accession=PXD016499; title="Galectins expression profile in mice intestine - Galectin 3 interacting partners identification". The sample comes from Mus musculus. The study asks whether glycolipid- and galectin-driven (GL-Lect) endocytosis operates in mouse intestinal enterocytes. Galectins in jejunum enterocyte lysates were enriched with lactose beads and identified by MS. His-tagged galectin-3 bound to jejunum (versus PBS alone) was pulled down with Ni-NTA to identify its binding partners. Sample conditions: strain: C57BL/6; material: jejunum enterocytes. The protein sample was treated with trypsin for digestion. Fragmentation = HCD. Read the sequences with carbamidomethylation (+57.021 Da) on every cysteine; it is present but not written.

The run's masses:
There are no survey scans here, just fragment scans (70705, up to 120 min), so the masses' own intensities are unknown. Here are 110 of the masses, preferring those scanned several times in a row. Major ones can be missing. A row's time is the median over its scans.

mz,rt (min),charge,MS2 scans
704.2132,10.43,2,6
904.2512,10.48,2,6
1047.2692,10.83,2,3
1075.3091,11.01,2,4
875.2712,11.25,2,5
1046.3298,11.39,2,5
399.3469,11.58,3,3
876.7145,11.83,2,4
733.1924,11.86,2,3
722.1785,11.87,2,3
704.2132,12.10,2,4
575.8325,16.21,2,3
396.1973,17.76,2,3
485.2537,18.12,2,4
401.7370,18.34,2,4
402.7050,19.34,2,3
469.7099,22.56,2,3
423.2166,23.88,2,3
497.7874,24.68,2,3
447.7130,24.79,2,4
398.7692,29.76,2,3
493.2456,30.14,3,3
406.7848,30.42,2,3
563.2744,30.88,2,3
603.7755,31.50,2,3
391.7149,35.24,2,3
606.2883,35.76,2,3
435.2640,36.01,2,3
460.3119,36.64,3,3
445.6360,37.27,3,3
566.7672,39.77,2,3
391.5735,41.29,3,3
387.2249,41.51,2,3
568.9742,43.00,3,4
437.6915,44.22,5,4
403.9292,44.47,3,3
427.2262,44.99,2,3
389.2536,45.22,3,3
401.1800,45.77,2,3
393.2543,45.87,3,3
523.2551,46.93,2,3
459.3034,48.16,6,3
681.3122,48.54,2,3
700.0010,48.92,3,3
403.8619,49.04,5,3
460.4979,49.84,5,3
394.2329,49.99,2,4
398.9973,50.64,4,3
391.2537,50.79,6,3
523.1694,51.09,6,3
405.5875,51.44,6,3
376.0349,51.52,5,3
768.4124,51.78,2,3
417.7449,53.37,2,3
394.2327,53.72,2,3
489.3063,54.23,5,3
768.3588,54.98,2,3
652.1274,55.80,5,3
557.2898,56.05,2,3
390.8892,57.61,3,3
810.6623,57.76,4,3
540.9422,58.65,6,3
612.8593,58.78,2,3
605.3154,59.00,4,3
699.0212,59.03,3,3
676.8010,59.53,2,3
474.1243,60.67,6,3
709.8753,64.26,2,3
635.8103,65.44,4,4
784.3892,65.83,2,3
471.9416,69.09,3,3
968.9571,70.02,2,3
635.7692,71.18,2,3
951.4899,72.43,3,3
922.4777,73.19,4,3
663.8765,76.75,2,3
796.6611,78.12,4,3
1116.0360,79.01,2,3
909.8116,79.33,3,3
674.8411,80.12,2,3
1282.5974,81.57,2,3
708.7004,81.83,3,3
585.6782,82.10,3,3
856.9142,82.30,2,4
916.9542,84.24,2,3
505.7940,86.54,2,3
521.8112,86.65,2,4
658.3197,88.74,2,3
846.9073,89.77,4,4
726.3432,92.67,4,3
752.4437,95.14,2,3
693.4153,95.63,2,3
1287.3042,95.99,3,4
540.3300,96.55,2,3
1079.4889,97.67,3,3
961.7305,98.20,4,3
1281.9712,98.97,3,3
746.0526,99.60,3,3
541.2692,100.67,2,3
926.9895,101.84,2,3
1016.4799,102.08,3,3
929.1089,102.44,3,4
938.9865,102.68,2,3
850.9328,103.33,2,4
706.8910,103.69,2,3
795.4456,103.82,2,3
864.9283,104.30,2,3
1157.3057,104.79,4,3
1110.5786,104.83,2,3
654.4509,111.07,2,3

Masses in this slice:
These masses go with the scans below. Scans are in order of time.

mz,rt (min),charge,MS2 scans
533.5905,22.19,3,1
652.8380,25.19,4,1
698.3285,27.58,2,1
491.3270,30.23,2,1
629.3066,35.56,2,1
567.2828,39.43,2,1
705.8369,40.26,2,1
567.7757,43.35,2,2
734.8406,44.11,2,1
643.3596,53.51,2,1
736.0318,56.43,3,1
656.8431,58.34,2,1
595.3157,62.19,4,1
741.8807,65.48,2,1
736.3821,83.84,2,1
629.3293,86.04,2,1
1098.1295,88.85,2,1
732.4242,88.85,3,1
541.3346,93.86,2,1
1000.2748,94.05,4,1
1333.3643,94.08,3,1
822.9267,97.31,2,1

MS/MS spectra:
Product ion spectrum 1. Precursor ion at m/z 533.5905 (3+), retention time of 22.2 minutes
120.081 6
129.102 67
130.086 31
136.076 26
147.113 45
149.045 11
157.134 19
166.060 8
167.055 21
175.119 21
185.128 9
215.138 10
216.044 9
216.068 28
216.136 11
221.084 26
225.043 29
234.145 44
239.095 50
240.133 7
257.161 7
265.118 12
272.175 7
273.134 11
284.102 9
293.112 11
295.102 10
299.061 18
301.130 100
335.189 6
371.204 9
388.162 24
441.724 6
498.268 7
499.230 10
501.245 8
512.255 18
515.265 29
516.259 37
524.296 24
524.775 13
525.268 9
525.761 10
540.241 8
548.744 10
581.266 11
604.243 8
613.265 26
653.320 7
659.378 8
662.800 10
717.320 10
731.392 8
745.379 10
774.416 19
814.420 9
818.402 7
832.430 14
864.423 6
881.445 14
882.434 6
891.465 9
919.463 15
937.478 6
First choice: (ac)-RM(ox)EELHNQEVQK
Posterior probability: 65%
Also possible: none in contention
Peak assignments:
y1 147.113
y6 745.379
y7 882.434
y7 2+ 441.724
y8 2+ 498.268
b4 604.243
b5 717.320
b8 2+ 548.744
b9 2+ 613.265
b10 2+ 662.800
y1-H2O 129.102
y1-NH3 130.086
y2-H2O 257.161
y7-H2O 864.423
b5-CH4SO 653.320
b8-NH3 2+ 540.241
p-CH4SO 3+ 512.255

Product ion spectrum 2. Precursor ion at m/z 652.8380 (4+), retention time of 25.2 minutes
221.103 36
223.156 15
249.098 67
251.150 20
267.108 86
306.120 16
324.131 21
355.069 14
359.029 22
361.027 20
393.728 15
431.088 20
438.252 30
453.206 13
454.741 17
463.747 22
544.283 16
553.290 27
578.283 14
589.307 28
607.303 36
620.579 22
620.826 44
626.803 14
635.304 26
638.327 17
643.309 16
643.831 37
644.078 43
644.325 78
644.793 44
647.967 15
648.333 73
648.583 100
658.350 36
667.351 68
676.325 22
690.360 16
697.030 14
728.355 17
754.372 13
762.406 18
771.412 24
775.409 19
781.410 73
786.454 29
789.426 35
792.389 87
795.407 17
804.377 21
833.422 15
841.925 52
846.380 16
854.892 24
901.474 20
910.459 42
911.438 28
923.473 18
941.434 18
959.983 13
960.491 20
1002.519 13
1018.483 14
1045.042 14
First choice: EHGPVGLVHVGAHTNTTDKPREEK
Posterior probability: 99%
Also possible: none in contention
Peak assignments:
y5 658.350
y6 786.454
y6 2+ 393.728
y7 901.474
y8 1002.519
y12 2+ 728.355
y14 2+ 792.389
y15 2+ 841.925
y16 2+ 910.459
y16 3+ 607.303
y17 2+ 959.983
y19 2+ 1045.042
y19 3+ 697.030
y21 3+ 762.406
y22 3+ 781.410
y23 4+ 620.579
b2 267.108
b3 324.131
b7 690.360
b8 789.426
b9 2+ 463.747
y15-NH3 2+ 833.422
b2-H2O 249.098
b3-H2O 306.120
b8-H2O 771.412
b9-H2O 2+ 454.741
p-H2O 4+ 648.333
p-NH3 4+ 648.583
y23 4+ isotope 620.826
y17 2+ isotope 960.491
Likely interfering peptide: GPQVQQPPPSNR, 2+, precursor 652.84. Ions: b6 638.327, y6 667.351, y7 795.407, y8 923.473

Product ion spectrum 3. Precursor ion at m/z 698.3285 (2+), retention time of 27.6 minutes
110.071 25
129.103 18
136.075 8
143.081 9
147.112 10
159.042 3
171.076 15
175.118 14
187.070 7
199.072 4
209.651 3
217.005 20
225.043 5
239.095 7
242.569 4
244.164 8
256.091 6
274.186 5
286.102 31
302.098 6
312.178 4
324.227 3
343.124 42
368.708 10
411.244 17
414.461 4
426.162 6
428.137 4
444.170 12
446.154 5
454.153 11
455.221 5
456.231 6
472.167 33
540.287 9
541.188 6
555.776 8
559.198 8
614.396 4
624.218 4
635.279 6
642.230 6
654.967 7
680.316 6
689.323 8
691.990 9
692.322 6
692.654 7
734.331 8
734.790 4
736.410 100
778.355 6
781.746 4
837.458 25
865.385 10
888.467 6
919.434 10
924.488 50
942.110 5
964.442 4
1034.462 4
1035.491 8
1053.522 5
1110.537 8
First choice: (+26)-SGDGESTPVEHVR
Posterior probability: 90%
Also possible: none in contention
Peak assignments:
y1 175.118
y2 274.186
y3 411.244
y4 540.287
y6 736.410
y6 2+ 368.708
y7 837.458
y8 924.488
y9 1053.522
y10 2+ 555.776
b2 171.076
b3 286.102
b4 343.124
b5 472.167
b6 559.198
b5-H2O 454.153
b6-H2O 541.188
b7-H2O 642.230
a2 143.081
a5 444.170
p-H2O 2+ 689.323
internal-GE 187.070
internal-DGE 302.098
imm. H 110.071

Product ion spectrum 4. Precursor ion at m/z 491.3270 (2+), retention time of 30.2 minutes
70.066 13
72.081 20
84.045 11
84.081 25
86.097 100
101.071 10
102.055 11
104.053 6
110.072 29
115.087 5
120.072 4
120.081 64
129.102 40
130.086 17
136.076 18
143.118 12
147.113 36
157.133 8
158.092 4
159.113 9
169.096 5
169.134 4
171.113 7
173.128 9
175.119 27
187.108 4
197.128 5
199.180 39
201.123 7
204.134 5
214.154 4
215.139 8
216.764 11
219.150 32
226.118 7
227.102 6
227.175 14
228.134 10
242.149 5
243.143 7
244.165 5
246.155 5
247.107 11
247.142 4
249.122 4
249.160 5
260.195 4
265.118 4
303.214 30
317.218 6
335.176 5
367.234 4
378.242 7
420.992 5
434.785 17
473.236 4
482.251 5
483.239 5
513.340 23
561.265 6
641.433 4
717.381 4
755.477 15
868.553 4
First choice: ILNKPVGLK
Posterior probability: 99%
Also possible: none in contention
Peak assignments:
y1 147.113
y2 260.195
y3 317.218
y5 513.340
y6 641.433
y7 755.477
y7 2+ 378.242
y8 868.553
y8 2+ 434.785
b2 227.175
y1-H2O 129.102
y1-NH3 130.086
a2 199.180
internal-PVGL 367.234
imm. P 70.066
imm. V 72.081
imm. K-NH3 84.081
imm. L/I 86.097

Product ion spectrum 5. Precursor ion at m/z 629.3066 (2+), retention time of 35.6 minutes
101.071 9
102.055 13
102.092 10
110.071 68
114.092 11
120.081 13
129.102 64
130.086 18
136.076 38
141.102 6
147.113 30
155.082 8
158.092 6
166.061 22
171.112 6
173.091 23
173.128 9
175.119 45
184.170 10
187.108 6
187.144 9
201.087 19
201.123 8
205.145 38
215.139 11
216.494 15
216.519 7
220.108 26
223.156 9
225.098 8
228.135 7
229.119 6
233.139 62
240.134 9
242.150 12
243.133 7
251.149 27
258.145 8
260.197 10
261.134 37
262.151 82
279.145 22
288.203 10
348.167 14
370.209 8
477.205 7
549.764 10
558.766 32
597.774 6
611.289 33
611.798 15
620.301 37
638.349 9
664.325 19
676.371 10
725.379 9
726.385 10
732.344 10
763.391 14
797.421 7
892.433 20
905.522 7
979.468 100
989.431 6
First choice: (ac)-VHSEVSSLDSR
Posterior probability: 90%
Also possible: none in contention
Peak assignments:
y1 175.119
y2 262.151
y6 664.325
y7 763.391
y8 892.433
y9 979.468
y10 2+ 558.766
b2 279.145
y1-NH3 158.092
y10-H2O 2+ 549.764
b2-H2O 261.134
b3-H2O 348.167
b4-H2O 477.205
a1 114.092
a2 251.149
p-H2O 2+ 620.301
internal-SL-CO 173.128
internal-VS 187.108
internal-SL 201.123
internal-HS 225.098
internal-EV 229.119
imm. E 102.055
imm. H 110.071

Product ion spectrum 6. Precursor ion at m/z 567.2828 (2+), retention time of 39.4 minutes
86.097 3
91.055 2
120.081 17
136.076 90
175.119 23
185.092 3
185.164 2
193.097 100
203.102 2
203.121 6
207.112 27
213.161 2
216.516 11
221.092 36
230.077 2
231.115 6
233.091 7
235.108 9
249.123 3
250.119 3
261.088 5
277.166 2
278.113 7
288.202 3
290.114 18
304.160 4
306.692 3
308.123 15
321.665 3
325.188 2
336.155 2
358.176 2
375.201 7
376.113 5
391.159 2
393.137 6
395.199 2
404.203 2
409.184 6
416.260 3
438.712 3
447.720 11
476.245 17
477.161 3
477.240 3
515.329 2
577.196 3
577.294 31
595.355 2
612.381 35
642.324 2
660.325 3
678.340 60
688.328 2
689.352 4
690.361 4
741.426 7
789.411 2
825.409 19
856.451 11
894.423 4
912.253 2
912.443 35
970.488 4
First choice: YNDEPVQIR
Posterior probability: 99%
Also possible: none in contention
Peak assignments:
y1 175.119
y2 288.202
y3 416.260
y4 515.329
y5 612.381
y5 2+ 306.692
y6 741.426
y7 856.451
y8 970.488
b2 278.113
b3 393.137
y5-NH3 595.355
y8-NH3 2+ 477.240
b2-NH3 261.088
b3-NH3 376.113
a2 250.119
internal-PVQ 325.188
imm. L/I 86.097
imm. Y 136.076
Likely interfering peptide: GYSFTTTAER, 2+, precursor 566.77. Ions: b2 221.092, y2 304.160, b3 308.123, y3 375.201, y4 476.245, y5 577.294, y6 678.340, y7 825.409, y8 912.443

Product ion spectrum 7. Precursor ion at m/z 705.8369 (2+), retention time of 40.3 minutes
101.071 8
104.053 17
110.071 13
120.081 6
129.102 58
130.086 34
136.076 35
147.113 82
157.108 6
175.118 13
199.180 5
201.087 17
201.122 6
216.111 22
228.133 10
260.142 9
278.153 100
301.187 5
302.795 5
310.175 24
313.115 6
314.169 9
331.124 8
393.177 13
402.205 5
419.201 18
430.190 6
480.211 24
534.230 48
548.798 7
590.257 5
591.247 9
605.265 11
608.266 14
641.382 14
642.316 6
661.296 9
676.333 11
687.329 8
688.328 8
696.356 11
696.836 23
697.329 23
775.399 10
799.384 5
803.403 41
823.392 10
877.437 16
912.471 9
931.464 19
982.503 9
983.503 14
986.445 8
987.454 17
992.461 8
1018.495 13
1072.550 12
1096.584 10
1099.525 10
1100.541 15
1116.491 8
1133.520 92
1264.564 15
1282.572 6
First choice: RFDDAVVQSDMK
Posterior probability: 99%
Also possible: none in contention
Peak assignments:
y1 147.113
y2 278.153
y3 393.177
y4 480.211
y5 608.266
y8 877.437
y9 992.461
b3 419.201
b4 534.230
b5 605.265
b7 803.403
b7 2+ 402.205
b8 931.464
b9 1018.495
b10 1133.520
b11 1264.564
y1-H2O 129.102
y1-NH3 130.086
y2-H2O 260.142
y5-H2O 590.257
y5-NH3 591.247
b10-NH3 1116.491
p-H2O 2+ 696.836
p-NH3 2+ 697.329
internal-VQ 228.133
internal-QSD-H2O 313.115
internal-QSD 331.124
internal-VQSD 430.190
imm. Q 101.071
imm. M 104.053
imm. F 120.081

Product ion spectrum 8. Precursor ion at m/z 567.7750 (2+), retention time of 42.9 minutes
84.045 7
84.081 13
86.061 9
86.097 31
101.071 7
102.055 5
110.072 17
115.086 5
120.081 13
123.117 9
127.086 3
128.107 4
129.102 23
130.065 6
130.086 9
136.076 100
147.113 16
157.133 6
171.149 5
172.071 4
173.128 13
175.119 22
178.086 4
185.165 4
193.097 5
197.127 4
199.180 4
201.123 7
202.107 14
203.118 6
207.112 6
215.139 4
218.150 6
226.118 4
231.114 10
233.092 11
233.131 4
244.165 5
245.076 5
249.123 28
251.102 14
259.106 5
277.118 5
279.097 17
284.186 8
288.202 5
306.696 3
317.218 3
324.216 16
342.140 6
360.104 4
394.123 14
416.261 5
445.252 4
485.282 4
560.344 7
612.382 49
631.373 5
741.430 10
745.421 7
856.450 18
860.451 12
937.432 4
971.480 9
Compared with scan 6, the neutral mass is about 0.98 Da heavier. Shared peaks include that scan's y1, y2, y3, y5, y5 2+, y6 and y7. Moved by the same mass: scan 6's b2 to 279.097, b3 to 394.123, y8 to 971.480.
First choice: YN(deam)DEPVQIR
Posterior probability: 99%
Also possible: none in contention
Peak assignments:
y1 175.119
y2 288.202
y3 416.261
y5 612.382
y5 2+ 306.696
y6 741.430
y7 856.450
y8 971.480
b2 279.097
b3 394.123
a2 251.102
internal-PV 197.127
internal-DE 245.076
internal-N(deam)DE 360.104
imm. E-H2O 84.045
imm. L/I 86.097
imm. Q 101.071
imm. E 102.055
imm. Y 136.076

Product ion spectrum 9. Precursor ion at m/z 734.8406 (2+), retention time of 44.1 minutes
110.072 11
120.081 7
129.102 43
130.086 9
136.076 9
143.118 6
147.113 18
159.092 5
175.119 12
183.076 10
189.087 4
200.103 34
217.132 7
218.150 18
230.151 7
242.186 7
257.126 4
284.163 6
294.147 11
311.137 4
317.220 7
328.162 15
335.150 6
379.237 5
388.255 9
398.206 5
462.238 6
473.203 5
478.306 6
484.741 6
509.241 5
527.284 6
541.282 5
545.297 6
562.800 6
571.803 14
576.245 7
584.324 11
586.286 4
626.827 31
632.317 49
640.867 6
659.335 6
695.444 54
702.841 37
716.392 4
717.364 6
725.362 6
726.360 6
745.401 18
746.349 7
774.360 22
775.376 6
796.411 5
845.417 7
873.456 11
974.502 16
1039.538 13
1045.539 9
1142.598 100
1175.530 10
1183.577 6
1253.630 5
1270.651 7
First choice: (ac)-RFDDAVVQSDM(ox)K
Posterior probability: 30%
Also possible: none in contention
Peak assignments:
y1 147.113
y2 294.147
b4 576.245
b6 746.349
b7 845.417
b10 1175.530
y1-H2O 129.102
y1-NH3 130.086
y2-CH4SO 230.151
y6-CH4SO 659.335
p-CH4SO 2+ 702.841
imm. F 120.081

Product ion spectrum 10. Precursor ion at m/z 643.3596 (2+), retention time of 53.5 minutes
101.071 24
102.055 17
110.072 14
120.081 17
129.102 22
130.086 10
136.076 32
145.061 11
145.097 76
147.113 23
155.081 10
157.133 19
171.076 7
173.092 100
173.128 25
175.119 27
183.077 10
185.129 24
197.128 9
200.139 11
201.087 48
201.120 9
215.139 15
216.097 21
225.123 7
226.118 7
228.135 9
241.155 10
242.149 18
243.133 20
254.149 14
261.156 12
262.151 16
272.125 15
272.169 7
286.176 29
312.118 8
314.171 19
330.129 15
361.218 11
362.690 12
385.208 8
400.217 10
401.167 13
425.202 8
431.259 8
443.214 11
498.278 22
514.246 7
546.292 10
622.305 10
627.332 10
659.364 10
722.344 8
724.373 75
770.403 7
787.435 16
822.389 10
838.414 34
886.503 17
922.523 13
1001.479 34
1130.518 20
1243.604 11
First choice: ASLQVQLDAVNK
Posterior probability: 98%
Also possible: none in contention
Peak assignments:
y1 147.113
y2 261.156
y4 431.259
y5 546.292
y6 659.364
y7 787.435
y8 886.503
b4 400.217
y1-H2O 129.102
y1-NH3 130.086
y7-NH3 770.403
y7-H2O 2+ 385.208
b3-H2O 254.149
b8-NH3 838.414
imm. Q 101.071

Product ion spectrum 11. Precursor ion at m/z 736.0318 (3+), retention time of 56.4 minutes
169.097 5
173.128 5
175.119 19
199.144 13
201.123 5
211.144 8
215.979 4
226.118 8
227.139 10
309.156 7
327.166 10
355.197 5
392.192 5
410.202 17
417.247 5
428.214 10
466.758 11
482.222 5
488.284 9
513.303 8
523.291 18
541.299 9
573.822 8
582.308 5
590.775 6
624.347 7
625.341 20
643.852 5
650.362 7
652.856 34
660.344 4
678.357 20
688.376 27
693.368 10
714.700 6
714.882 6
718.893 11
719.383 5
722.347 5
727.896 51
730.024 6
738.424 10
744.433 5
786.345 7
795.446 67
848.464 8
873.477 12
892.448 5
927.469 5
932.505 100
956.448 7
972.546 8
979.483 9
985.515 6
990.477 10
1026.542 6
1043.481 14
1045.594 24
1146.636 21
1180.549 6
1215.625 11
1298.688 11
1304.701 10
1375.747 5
First choice: (+26)-ISGASEKDIVHSGLAYTM(ox)ER
Posterior probability: 35%
Also possible: none in contention
Peak assignments:
y1 175.119
y6 786.345
y8 956.448
y9 1043.481
y10 1180.549
y10 2+ 590.775
y18 2+ 990.477
b2 227.139
b4 355.197
b9 927.469
b10 1026.542
b11 2+ 582.308
y6-CH4SO 722.347
y8-CH4SO 892.448
y9-CH4SO 979.483
a2 199.144
p-CH4SO 3+ 714.700
p-H2O 3+ 730.024

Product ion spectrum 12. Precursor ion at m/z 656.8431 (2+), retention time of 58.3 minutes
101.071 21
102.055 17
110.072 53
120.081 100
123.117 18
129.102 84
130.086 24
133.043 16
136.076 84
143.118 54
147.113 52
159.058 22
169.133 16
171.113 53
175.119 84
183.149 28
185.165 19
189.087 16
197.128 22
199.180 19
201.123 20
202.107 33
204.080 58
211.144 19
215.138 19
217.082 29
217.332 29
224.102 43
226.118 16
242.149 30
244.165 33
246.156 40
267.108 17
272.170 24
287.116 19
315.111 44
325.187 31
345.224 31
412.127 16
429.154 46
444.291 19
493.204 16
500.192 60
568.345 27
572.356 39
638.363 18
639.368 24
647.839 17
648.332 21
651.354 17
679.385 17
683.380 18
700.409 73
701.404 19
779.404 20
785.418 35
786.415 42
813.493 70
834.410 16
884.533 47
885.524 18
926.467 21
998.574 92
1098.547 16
First choice: (+26)-CQNALQQVVAR
Posterior probability: 90%
Also possible: none in contention
Peak assignments:
y1 175.119
y2 246.156
y3 345.224
y4 444.291
y5 572.356
y6 700.409
y7 813.493
y8 884.533
y9 998.574
b2 315.111
b3 429.154
b4 500.192
y6-NH3 683.380
b3-NH3 412.127
a1 159.058
a2 287.116
p-H2O 2+ 647.839
p-NH3 2+ 648.332
imm. Q 101.071
imm. C(cam) 133.043

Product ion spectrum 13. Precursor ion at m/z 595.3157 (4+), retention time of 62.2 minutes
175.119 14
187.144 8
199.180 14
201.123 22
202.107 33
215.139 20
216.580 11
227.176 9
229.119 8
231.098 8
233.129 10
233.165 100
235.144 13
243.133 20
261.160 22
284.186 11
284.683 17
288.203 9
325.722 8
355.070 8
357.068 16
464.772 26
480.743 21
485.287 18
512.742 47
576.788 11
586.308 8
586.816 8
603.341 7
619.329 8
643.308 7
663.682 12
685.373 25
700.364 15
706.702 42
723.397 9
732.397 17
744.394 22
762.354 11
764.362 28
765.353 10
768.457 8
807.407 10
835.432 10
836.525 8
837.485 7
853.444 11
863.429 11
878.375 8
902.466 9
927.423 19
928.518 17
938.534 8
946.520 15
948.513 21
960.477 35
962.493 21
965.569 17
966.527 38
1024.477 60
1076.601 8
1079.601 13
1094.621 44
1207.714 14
First choice: FLEEEVRPLLKPYGNEM(ox)AVK
Posterior probability: 90%
Also possible: none in contention
Peak assignments:
y7 764.362
y8 927.423
y9 1024.477
y9 2+ 512.742
y10 2+ 576.788
y17 3+ 663.682
y18 3+ 706.702
y19 3+ 744.394
b2 261.160
y7-CH4SO 700.364
y8-CH4SO 863.429
y9-CH4SO 960.477
y9-CH4SO 2+ 480.743
a2 233.165

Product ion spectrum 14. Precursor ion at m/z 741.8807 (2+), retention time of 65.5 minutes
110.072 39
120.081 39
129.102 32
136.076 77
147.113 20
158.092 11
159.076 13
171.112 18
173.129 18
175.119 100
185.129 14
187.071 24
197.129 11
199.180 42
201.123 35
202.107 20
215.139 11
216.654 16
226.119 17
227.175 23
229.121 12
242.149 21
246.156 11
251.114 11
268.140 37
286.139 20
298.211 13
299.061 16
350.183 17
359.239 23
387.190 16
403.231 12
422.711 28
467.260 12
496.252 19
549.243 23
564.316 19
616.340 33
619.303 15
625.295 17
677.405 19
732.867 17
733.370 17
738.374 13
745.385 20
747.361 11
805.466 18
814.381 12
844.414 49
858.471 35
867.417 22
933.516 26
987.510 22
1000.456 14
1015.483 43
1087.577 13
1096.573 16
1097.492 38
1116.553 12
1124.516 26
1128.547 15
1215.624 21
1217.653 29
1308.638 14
First choice: (pyro)-QRVEELEQELAR
Posterior probability: 99%
Also possible: none in contention
Peak assignments:
y1 175.119
y2 246.156
y3 359.239
y5 616.340
y6 745.385
y7 858.471
y8 987.510
y9 1116.553
y10 1215.624
b2 268.140
b4 496.252
b5 625.295
b6 738.374
b7 867.417
b9 1124.516
b10 2+ 619.303
b11 1308.638
y1-NH3 158.092
b2-NH3 251.114
b3-NH3 350.183
p-H2O 2+ 732.867
p-NH3 2+ 733.370

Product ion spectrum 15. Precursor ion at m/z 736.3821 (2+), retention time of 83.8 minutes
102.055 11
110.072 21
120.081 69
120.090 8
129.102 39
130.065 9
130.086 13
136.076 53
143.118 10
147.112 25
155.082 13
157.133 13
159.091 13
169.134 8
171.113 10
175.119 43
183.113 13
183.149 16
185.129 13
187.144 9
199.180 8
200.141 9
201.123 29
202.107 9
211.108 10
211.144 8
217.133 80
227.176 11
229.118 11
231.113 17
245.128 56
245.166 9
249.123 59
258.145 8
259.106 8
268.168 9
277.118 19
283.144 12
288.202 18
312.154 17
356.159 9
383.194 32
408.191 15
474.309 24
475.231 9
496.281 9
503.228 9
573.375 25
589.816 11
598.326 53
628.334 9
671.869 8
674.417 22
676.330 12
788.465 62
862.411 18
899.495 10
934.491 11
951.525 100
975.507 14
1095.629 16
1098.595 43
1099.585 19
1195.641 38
First choice: EFPFYNTVSVLR
Posterior probability: 99%
Also possible: none in contention
Peak assignments:
y1 175.119
y2 288.202
y4 474.309
y5 573.375
y6 674.417
y7 788.465
y8 951.525
y9 1098.595
y10 1195.641
y10 2+ 598.326
y11 2+ 671.869
b2 277.118
y8-NH3 934.491
y10-NH3 2+ 589.816
b2-H2O 259.106
b3-H2O 356.159
b4-H2O 503.228
a1 102.055
a2 249.123
internal-TV-H2O 183.113
internal-TV 201.123
internal-FP-CO 217.133
internal-FP 245.128
internal-PFY 408.191
imm. F 120.081
imm. Y 136.076

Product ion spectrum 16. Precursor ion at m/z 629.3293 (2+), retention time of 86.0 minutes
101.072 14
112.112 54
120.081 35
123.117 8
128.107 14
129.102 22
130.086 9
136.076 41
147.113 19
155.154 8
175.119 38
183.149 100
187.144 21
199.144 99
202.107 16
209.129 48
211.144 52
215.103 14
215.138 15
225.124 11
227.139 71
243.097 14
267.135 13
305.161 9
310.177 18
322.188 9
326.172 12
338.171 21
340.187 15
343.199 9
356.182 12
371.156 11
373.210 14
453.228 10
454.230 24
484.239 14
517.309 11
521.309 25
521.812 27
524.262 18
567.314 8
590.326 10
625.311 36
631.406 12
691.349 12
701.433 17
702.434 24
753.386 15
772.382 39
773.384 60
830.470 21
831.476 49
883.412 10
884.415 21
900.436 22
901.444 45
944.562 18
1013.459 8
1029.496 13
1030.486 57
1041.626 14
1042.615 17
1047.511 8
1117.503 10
First choice: (+26)-LADQIFAYYK
Posterior probability: 85%
Also possible: none in contention
Peak assignments:
y1 147.113
y2 310.177
y5 691.349
y8 1047.511
y8 2+ 524.262
b2 211.144
b3 326.172
b4 454.230
b5 567.314
y1-H2O 129.102
y1-NH3 130.086
y8-NH3 1030.486
a1 112.112
a2 183.149
imm. Q 101.072
imm. F 120.081
imm. Y 136.076

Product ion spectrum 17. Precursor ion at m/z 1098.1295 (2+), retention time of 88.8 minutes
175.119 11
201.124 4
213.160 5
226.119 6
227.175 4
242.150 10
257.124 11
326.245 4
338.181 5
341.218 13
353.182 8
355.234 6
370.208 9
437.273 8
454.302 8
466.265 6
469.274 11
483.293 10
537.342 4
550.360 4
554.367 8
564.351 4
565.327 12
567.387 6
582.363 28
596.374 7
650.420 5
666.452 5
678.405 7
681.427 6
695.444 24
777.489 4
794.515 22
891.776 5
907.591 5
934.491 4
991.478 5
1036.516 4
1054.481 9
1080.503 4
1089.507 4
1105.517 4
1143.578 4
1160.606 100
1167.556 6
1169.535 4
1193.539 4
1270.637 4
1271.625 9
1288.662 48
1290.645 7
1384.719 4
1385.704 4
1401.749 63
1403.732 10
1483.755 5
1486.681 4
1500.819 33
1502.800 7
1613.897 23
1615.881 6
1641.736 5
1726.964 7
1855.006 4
First choice: VLQQLLVLQPEQQLNIYR
Posterior probability: 99%
Also possible: none in contention
Peak assignments:
y1 175.119
y2 338.181
y9 1160.606
y10 1288.662
y11 1401.749
y12 1500.819
y13 1613.897
y14 1726.964
b2 213.160
b3 341.218
b4 469.274
b5 582.363
b6 695.444
b7 794.515
b8 907.591
y9-NH3 1143.578
y10-NH3 1271.625
y11-NH3 1384.719
b5-H2O 564.351
b5-NH3 565.327
b7-NH3 777.489
a5 554.367
internal-QP 226.119
internal-LL 227.175
internal-LQ 242.150
internal-QQ 257.124
internal-LLV 326.245
internal-QLL 355.234
internal-LQQ 370.208
internal-QLLV 454.302
internal-LQQL 483.293

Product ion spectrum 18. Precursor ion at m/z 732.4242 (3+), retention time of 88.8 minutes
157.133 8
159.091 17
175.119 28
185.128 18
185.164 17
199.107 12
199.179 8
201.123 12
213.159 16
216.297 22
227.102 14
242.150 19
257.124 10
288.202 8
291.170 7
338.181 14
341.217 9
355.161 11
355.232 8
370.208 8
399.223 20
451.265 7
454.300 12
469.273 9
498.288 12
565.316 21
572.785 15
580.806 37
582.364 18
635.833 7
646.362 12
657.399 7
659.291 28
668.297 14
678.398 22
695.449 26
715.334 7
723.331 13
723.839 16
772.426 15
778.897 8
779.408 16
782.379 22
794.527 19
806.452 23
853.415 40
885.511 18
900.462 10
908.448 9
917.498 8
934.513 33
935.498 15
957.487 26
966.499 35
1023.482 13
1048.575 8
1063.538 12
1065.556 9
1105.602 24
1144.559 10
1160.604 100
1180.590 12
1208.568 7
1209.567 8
The same neutral mass as scan 17, in a different charge state and at about the same time. Shared peaks include that scan's b3, b4, b5, b6, b7, y1, y2 and y9.
First choice: VLQQLLVLQPEQQLNIYR
Posterior probability: 99%
Also possible: none in contention
Peak assignments:
y1 175.119
y2 338.181
y3 451.265
y4 565.316
y5 678.398
y6 806.452
y7 934.513
y8 1063.538
y9 1160.604
y9 2+ 580.806
b2 213.159
b3 341.217
b4 469.273
b5 582.364
b6 695.449
b7 794.527
y7-NH3 917.498
y10-H2O 2+ 635.833
a2 185.164
internal-QPE 355.161
internal-QLL 355.232
internal-LQQ 370.208
internal-QLLV 454.300

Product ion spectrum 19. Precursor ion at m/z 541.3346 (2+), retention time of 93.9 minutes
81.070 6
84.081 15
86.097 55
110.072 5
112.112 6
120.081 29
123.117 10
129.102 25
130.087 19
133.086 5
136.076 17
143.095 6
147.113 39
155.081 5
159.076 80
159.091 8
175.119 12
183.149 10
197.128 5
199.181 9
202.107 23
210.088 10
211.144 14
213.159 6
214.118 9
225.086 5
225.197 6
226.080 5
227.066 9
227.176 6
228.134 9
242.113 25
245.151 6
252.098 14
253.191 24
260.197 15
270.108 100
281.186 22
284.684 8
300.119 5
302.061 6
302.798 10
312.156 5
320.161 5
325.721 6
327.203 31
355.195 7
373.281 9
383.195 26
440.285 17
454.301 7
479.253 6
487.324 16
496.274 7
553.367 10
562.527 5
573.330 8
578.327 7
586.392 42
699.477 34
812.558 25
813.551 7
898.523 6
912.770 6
First choice: (+26)-DQLIVNLLK
Posterior probability: 85%
Also possible: none in contention
Peak assignments:
y1 147.113
y2 260.197
y3 373.281
y4 487.324
y5 586.392
y6 699.477
y7 812.558
b2 270.108
b3 383.195
b4 496.274
y1-H2O 129.102
y1-NH3 130.087
b2-H2O 252.098
b4-NH3 479.253
a2 242.113
a3 355.195
internal-LI-CO 199.181
internal-IV 213.159
internal-VN 214.118
internal-LI 227.176
internal-NL 228.134
internal-IVN 327.203
internal-LIVN 440.285
internal-QLIV 454.301
imm. K-NH3 84.081
imm. L/I 86.097

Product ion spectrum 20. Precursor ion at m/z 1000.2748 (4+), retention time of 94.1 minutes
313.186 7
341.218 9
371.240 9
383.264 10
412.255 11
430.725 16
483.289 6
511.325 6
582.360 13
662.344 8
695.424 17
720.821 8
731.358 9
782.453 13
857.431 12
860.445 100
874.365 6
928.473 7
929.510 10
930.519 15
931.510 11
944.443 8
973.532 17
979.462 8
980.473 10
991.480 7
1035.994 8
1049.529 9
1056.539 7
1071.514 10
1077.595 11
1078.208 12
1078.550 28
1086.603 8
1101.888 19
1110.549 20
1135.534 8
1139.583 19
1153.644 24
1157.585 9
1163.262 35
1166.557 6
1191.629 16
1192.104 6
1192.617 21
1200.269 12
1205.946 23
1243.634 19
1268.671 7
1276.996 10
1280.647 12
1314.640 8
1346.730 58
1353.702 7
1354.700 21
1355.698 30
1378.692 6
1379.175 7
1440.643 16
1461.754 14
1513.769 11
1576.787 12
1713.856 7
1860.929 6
First choice: VAVLQALASTVNRDPTAAPYVFHDDPYLIPTSALESR
Posterior probability: 90%
Also possible: none in contention
Peak assignments:
y6 662.344
y8 860.445
y8 2+ 430.725
y9 973.532
y10 1086.603
y12 1346.730
y13 1461.754
y14 1576.787
y15 1713.856
y15 2+ 857.431
y16 1860.929
y19 2+ 1110.549
y23 2+ 1280.647
y29 3+ 1078.208
y30 3+ 1101.888
y31 3+ 1139.583
y32 3+ 1163.262
y33 3+ 1205.946
y34 3+ 1243.634
b4 383.264
b5 511.325
b6 582.360
y27-H2O 2+ 1513.769
b19-H2O 2+ 929.510
internal-LQA 313.186
internal-VLQ 341.218
internal-AVLQ 412.255
y29 3+ isotope 1078.550
Likely interfering peptide: ATENDIYNFFSPLNPVR, 2+, precursor 998.99. Ions: y3 371.240, y6 695.424, y7 782.453, y11 1353.702

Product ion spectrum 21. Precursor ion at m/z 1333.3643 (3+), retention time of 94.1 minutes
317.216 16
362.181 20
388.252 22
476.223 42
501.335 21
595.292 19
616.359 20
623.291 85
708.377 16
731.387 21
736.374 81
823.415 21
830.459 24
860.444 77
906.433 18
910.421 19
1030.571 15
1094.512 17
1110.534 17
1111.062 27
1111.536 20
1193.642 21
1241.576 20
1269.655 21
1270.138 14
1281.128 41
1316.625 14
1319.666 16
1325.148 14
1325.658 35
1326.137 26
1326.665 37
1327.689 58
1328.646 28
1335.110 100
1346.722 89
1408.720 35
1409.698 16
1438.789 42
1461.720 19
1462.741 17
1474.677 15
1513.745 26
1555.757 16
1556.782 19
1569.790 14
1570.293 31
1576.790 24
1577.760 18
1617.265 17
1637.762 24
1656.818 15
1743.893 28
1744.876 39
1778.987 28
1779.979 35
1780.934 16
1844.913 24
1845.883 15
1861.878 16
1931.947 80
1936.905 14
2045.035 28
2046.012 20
The same neutral mass as scan 20, at another charge and at about the same time. The peaks in common include that scan's y8, y12, y14 and y19 2+.
First choice: VAVLQALASTVNRDPTAAPYVFHDDPYLIPTSALESR
Posterior probability: 60%
Also possible: none in contention
Peak assignments:
y8 860.444
y12 1346.722
y13 1461.720
y13 2+ 731.387
y14 1576.790
y19 2+ 1110.534
b14 1438.789
b18 1778.987
b25 2+ 1326.665
b29 2+ 1569.790
y27-H2O 2+ 1513.745
p-NH3 3+ 1327.689
b29 2+ isotope 1570.293
b18 isotope 1779.979

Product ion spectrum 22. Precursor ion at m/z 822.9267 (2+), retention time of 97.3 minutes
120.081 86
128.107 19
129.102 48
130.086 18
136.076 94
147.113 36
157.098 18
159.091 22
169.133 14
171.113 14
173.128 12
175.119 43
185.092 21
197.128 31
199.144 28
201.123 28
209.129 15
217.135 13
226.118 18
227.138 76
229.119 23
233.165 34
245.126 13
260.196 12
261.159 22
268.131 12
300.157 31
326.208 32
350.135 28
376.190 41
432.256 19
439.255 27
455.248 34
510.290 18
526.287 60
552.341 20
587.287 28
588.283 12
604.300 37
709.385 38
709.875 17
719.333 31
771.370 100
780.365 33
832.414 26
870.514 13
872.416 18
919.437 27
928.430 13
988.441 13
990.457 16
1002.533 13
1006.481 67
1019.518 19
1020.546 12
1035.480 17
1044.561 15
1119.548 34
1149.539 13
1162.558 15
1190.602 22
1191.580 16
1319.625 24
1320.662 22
First choice: (ac)-LAVEALSSLDGDLSGR
Posterior probability: 85%
Also possible: none in contention
Peak assignments:
y1 175.119
y4 432.256
y6 604.300
y7 719.333
y8 832.414
y9 919.437
y10 1006.481
y11 1119.548
y12 1190.602
y13 1319.625
b2 227.138
b3 326.208
b4 455.248
b5 526.287
y6-NH3 587.287
b2-H2O 209.129
a1 128.107
a2 199.144
internal-AVE 300.157

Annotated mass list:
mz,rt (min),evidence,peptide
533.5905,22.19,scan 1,(ac)-RM(ox)EELHNQEVQK (uncertain)
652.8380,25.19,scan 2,EHGPVGLVHVGAHTNTTDKPREEK
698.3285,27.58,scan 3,(+26)-SGDGESTPVEHVR
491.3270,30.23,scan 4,ILNKPVGLK
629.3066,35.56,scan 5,(ac)-VHSEVSSLDSR
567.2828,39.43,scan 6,YNDEPVQIR
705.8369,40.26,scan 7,RFDDAVVQSDMK
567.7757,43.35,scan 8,YN(deam)DEPVQIR
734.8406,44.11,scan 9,(ac)-RFDDAVVQSDM(ox)K (only a guess)
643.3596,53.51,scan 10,ASLQVQLDAVNK
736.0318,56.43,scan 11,(+26)-ISGASEKDIVHSGLAYTM(ox)ER (only a guess)
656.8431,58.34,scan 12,(+26)-CQNALQQVVAR
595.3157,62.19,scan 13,FLEEEVRPLLKPYGNEM(ox)AVK
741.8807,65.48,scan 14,(pyro)-QRVEELEQELAR
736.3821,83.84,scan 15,EFPFYNTVSVLR
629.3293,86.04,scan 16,(+26)-LADQIFAYYK
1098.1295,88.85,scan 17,VLQQLLVLQPEQQLNIYR
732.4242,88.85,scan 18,VLQQLLVLQPEQQLNIYR
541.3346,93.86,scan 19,(+26)-DQLIVNLLK
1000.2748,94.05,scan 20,VAVLQALASTVNRDPTAAPYVFHDDPYLIPTSALESR
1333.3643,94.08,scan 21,VAVLQALASTVNRDPTAAPYVFHDDPYLIPTSALESR (uncertain)
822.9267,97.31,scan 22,(ac)-LAVEALSSLDGDLSGR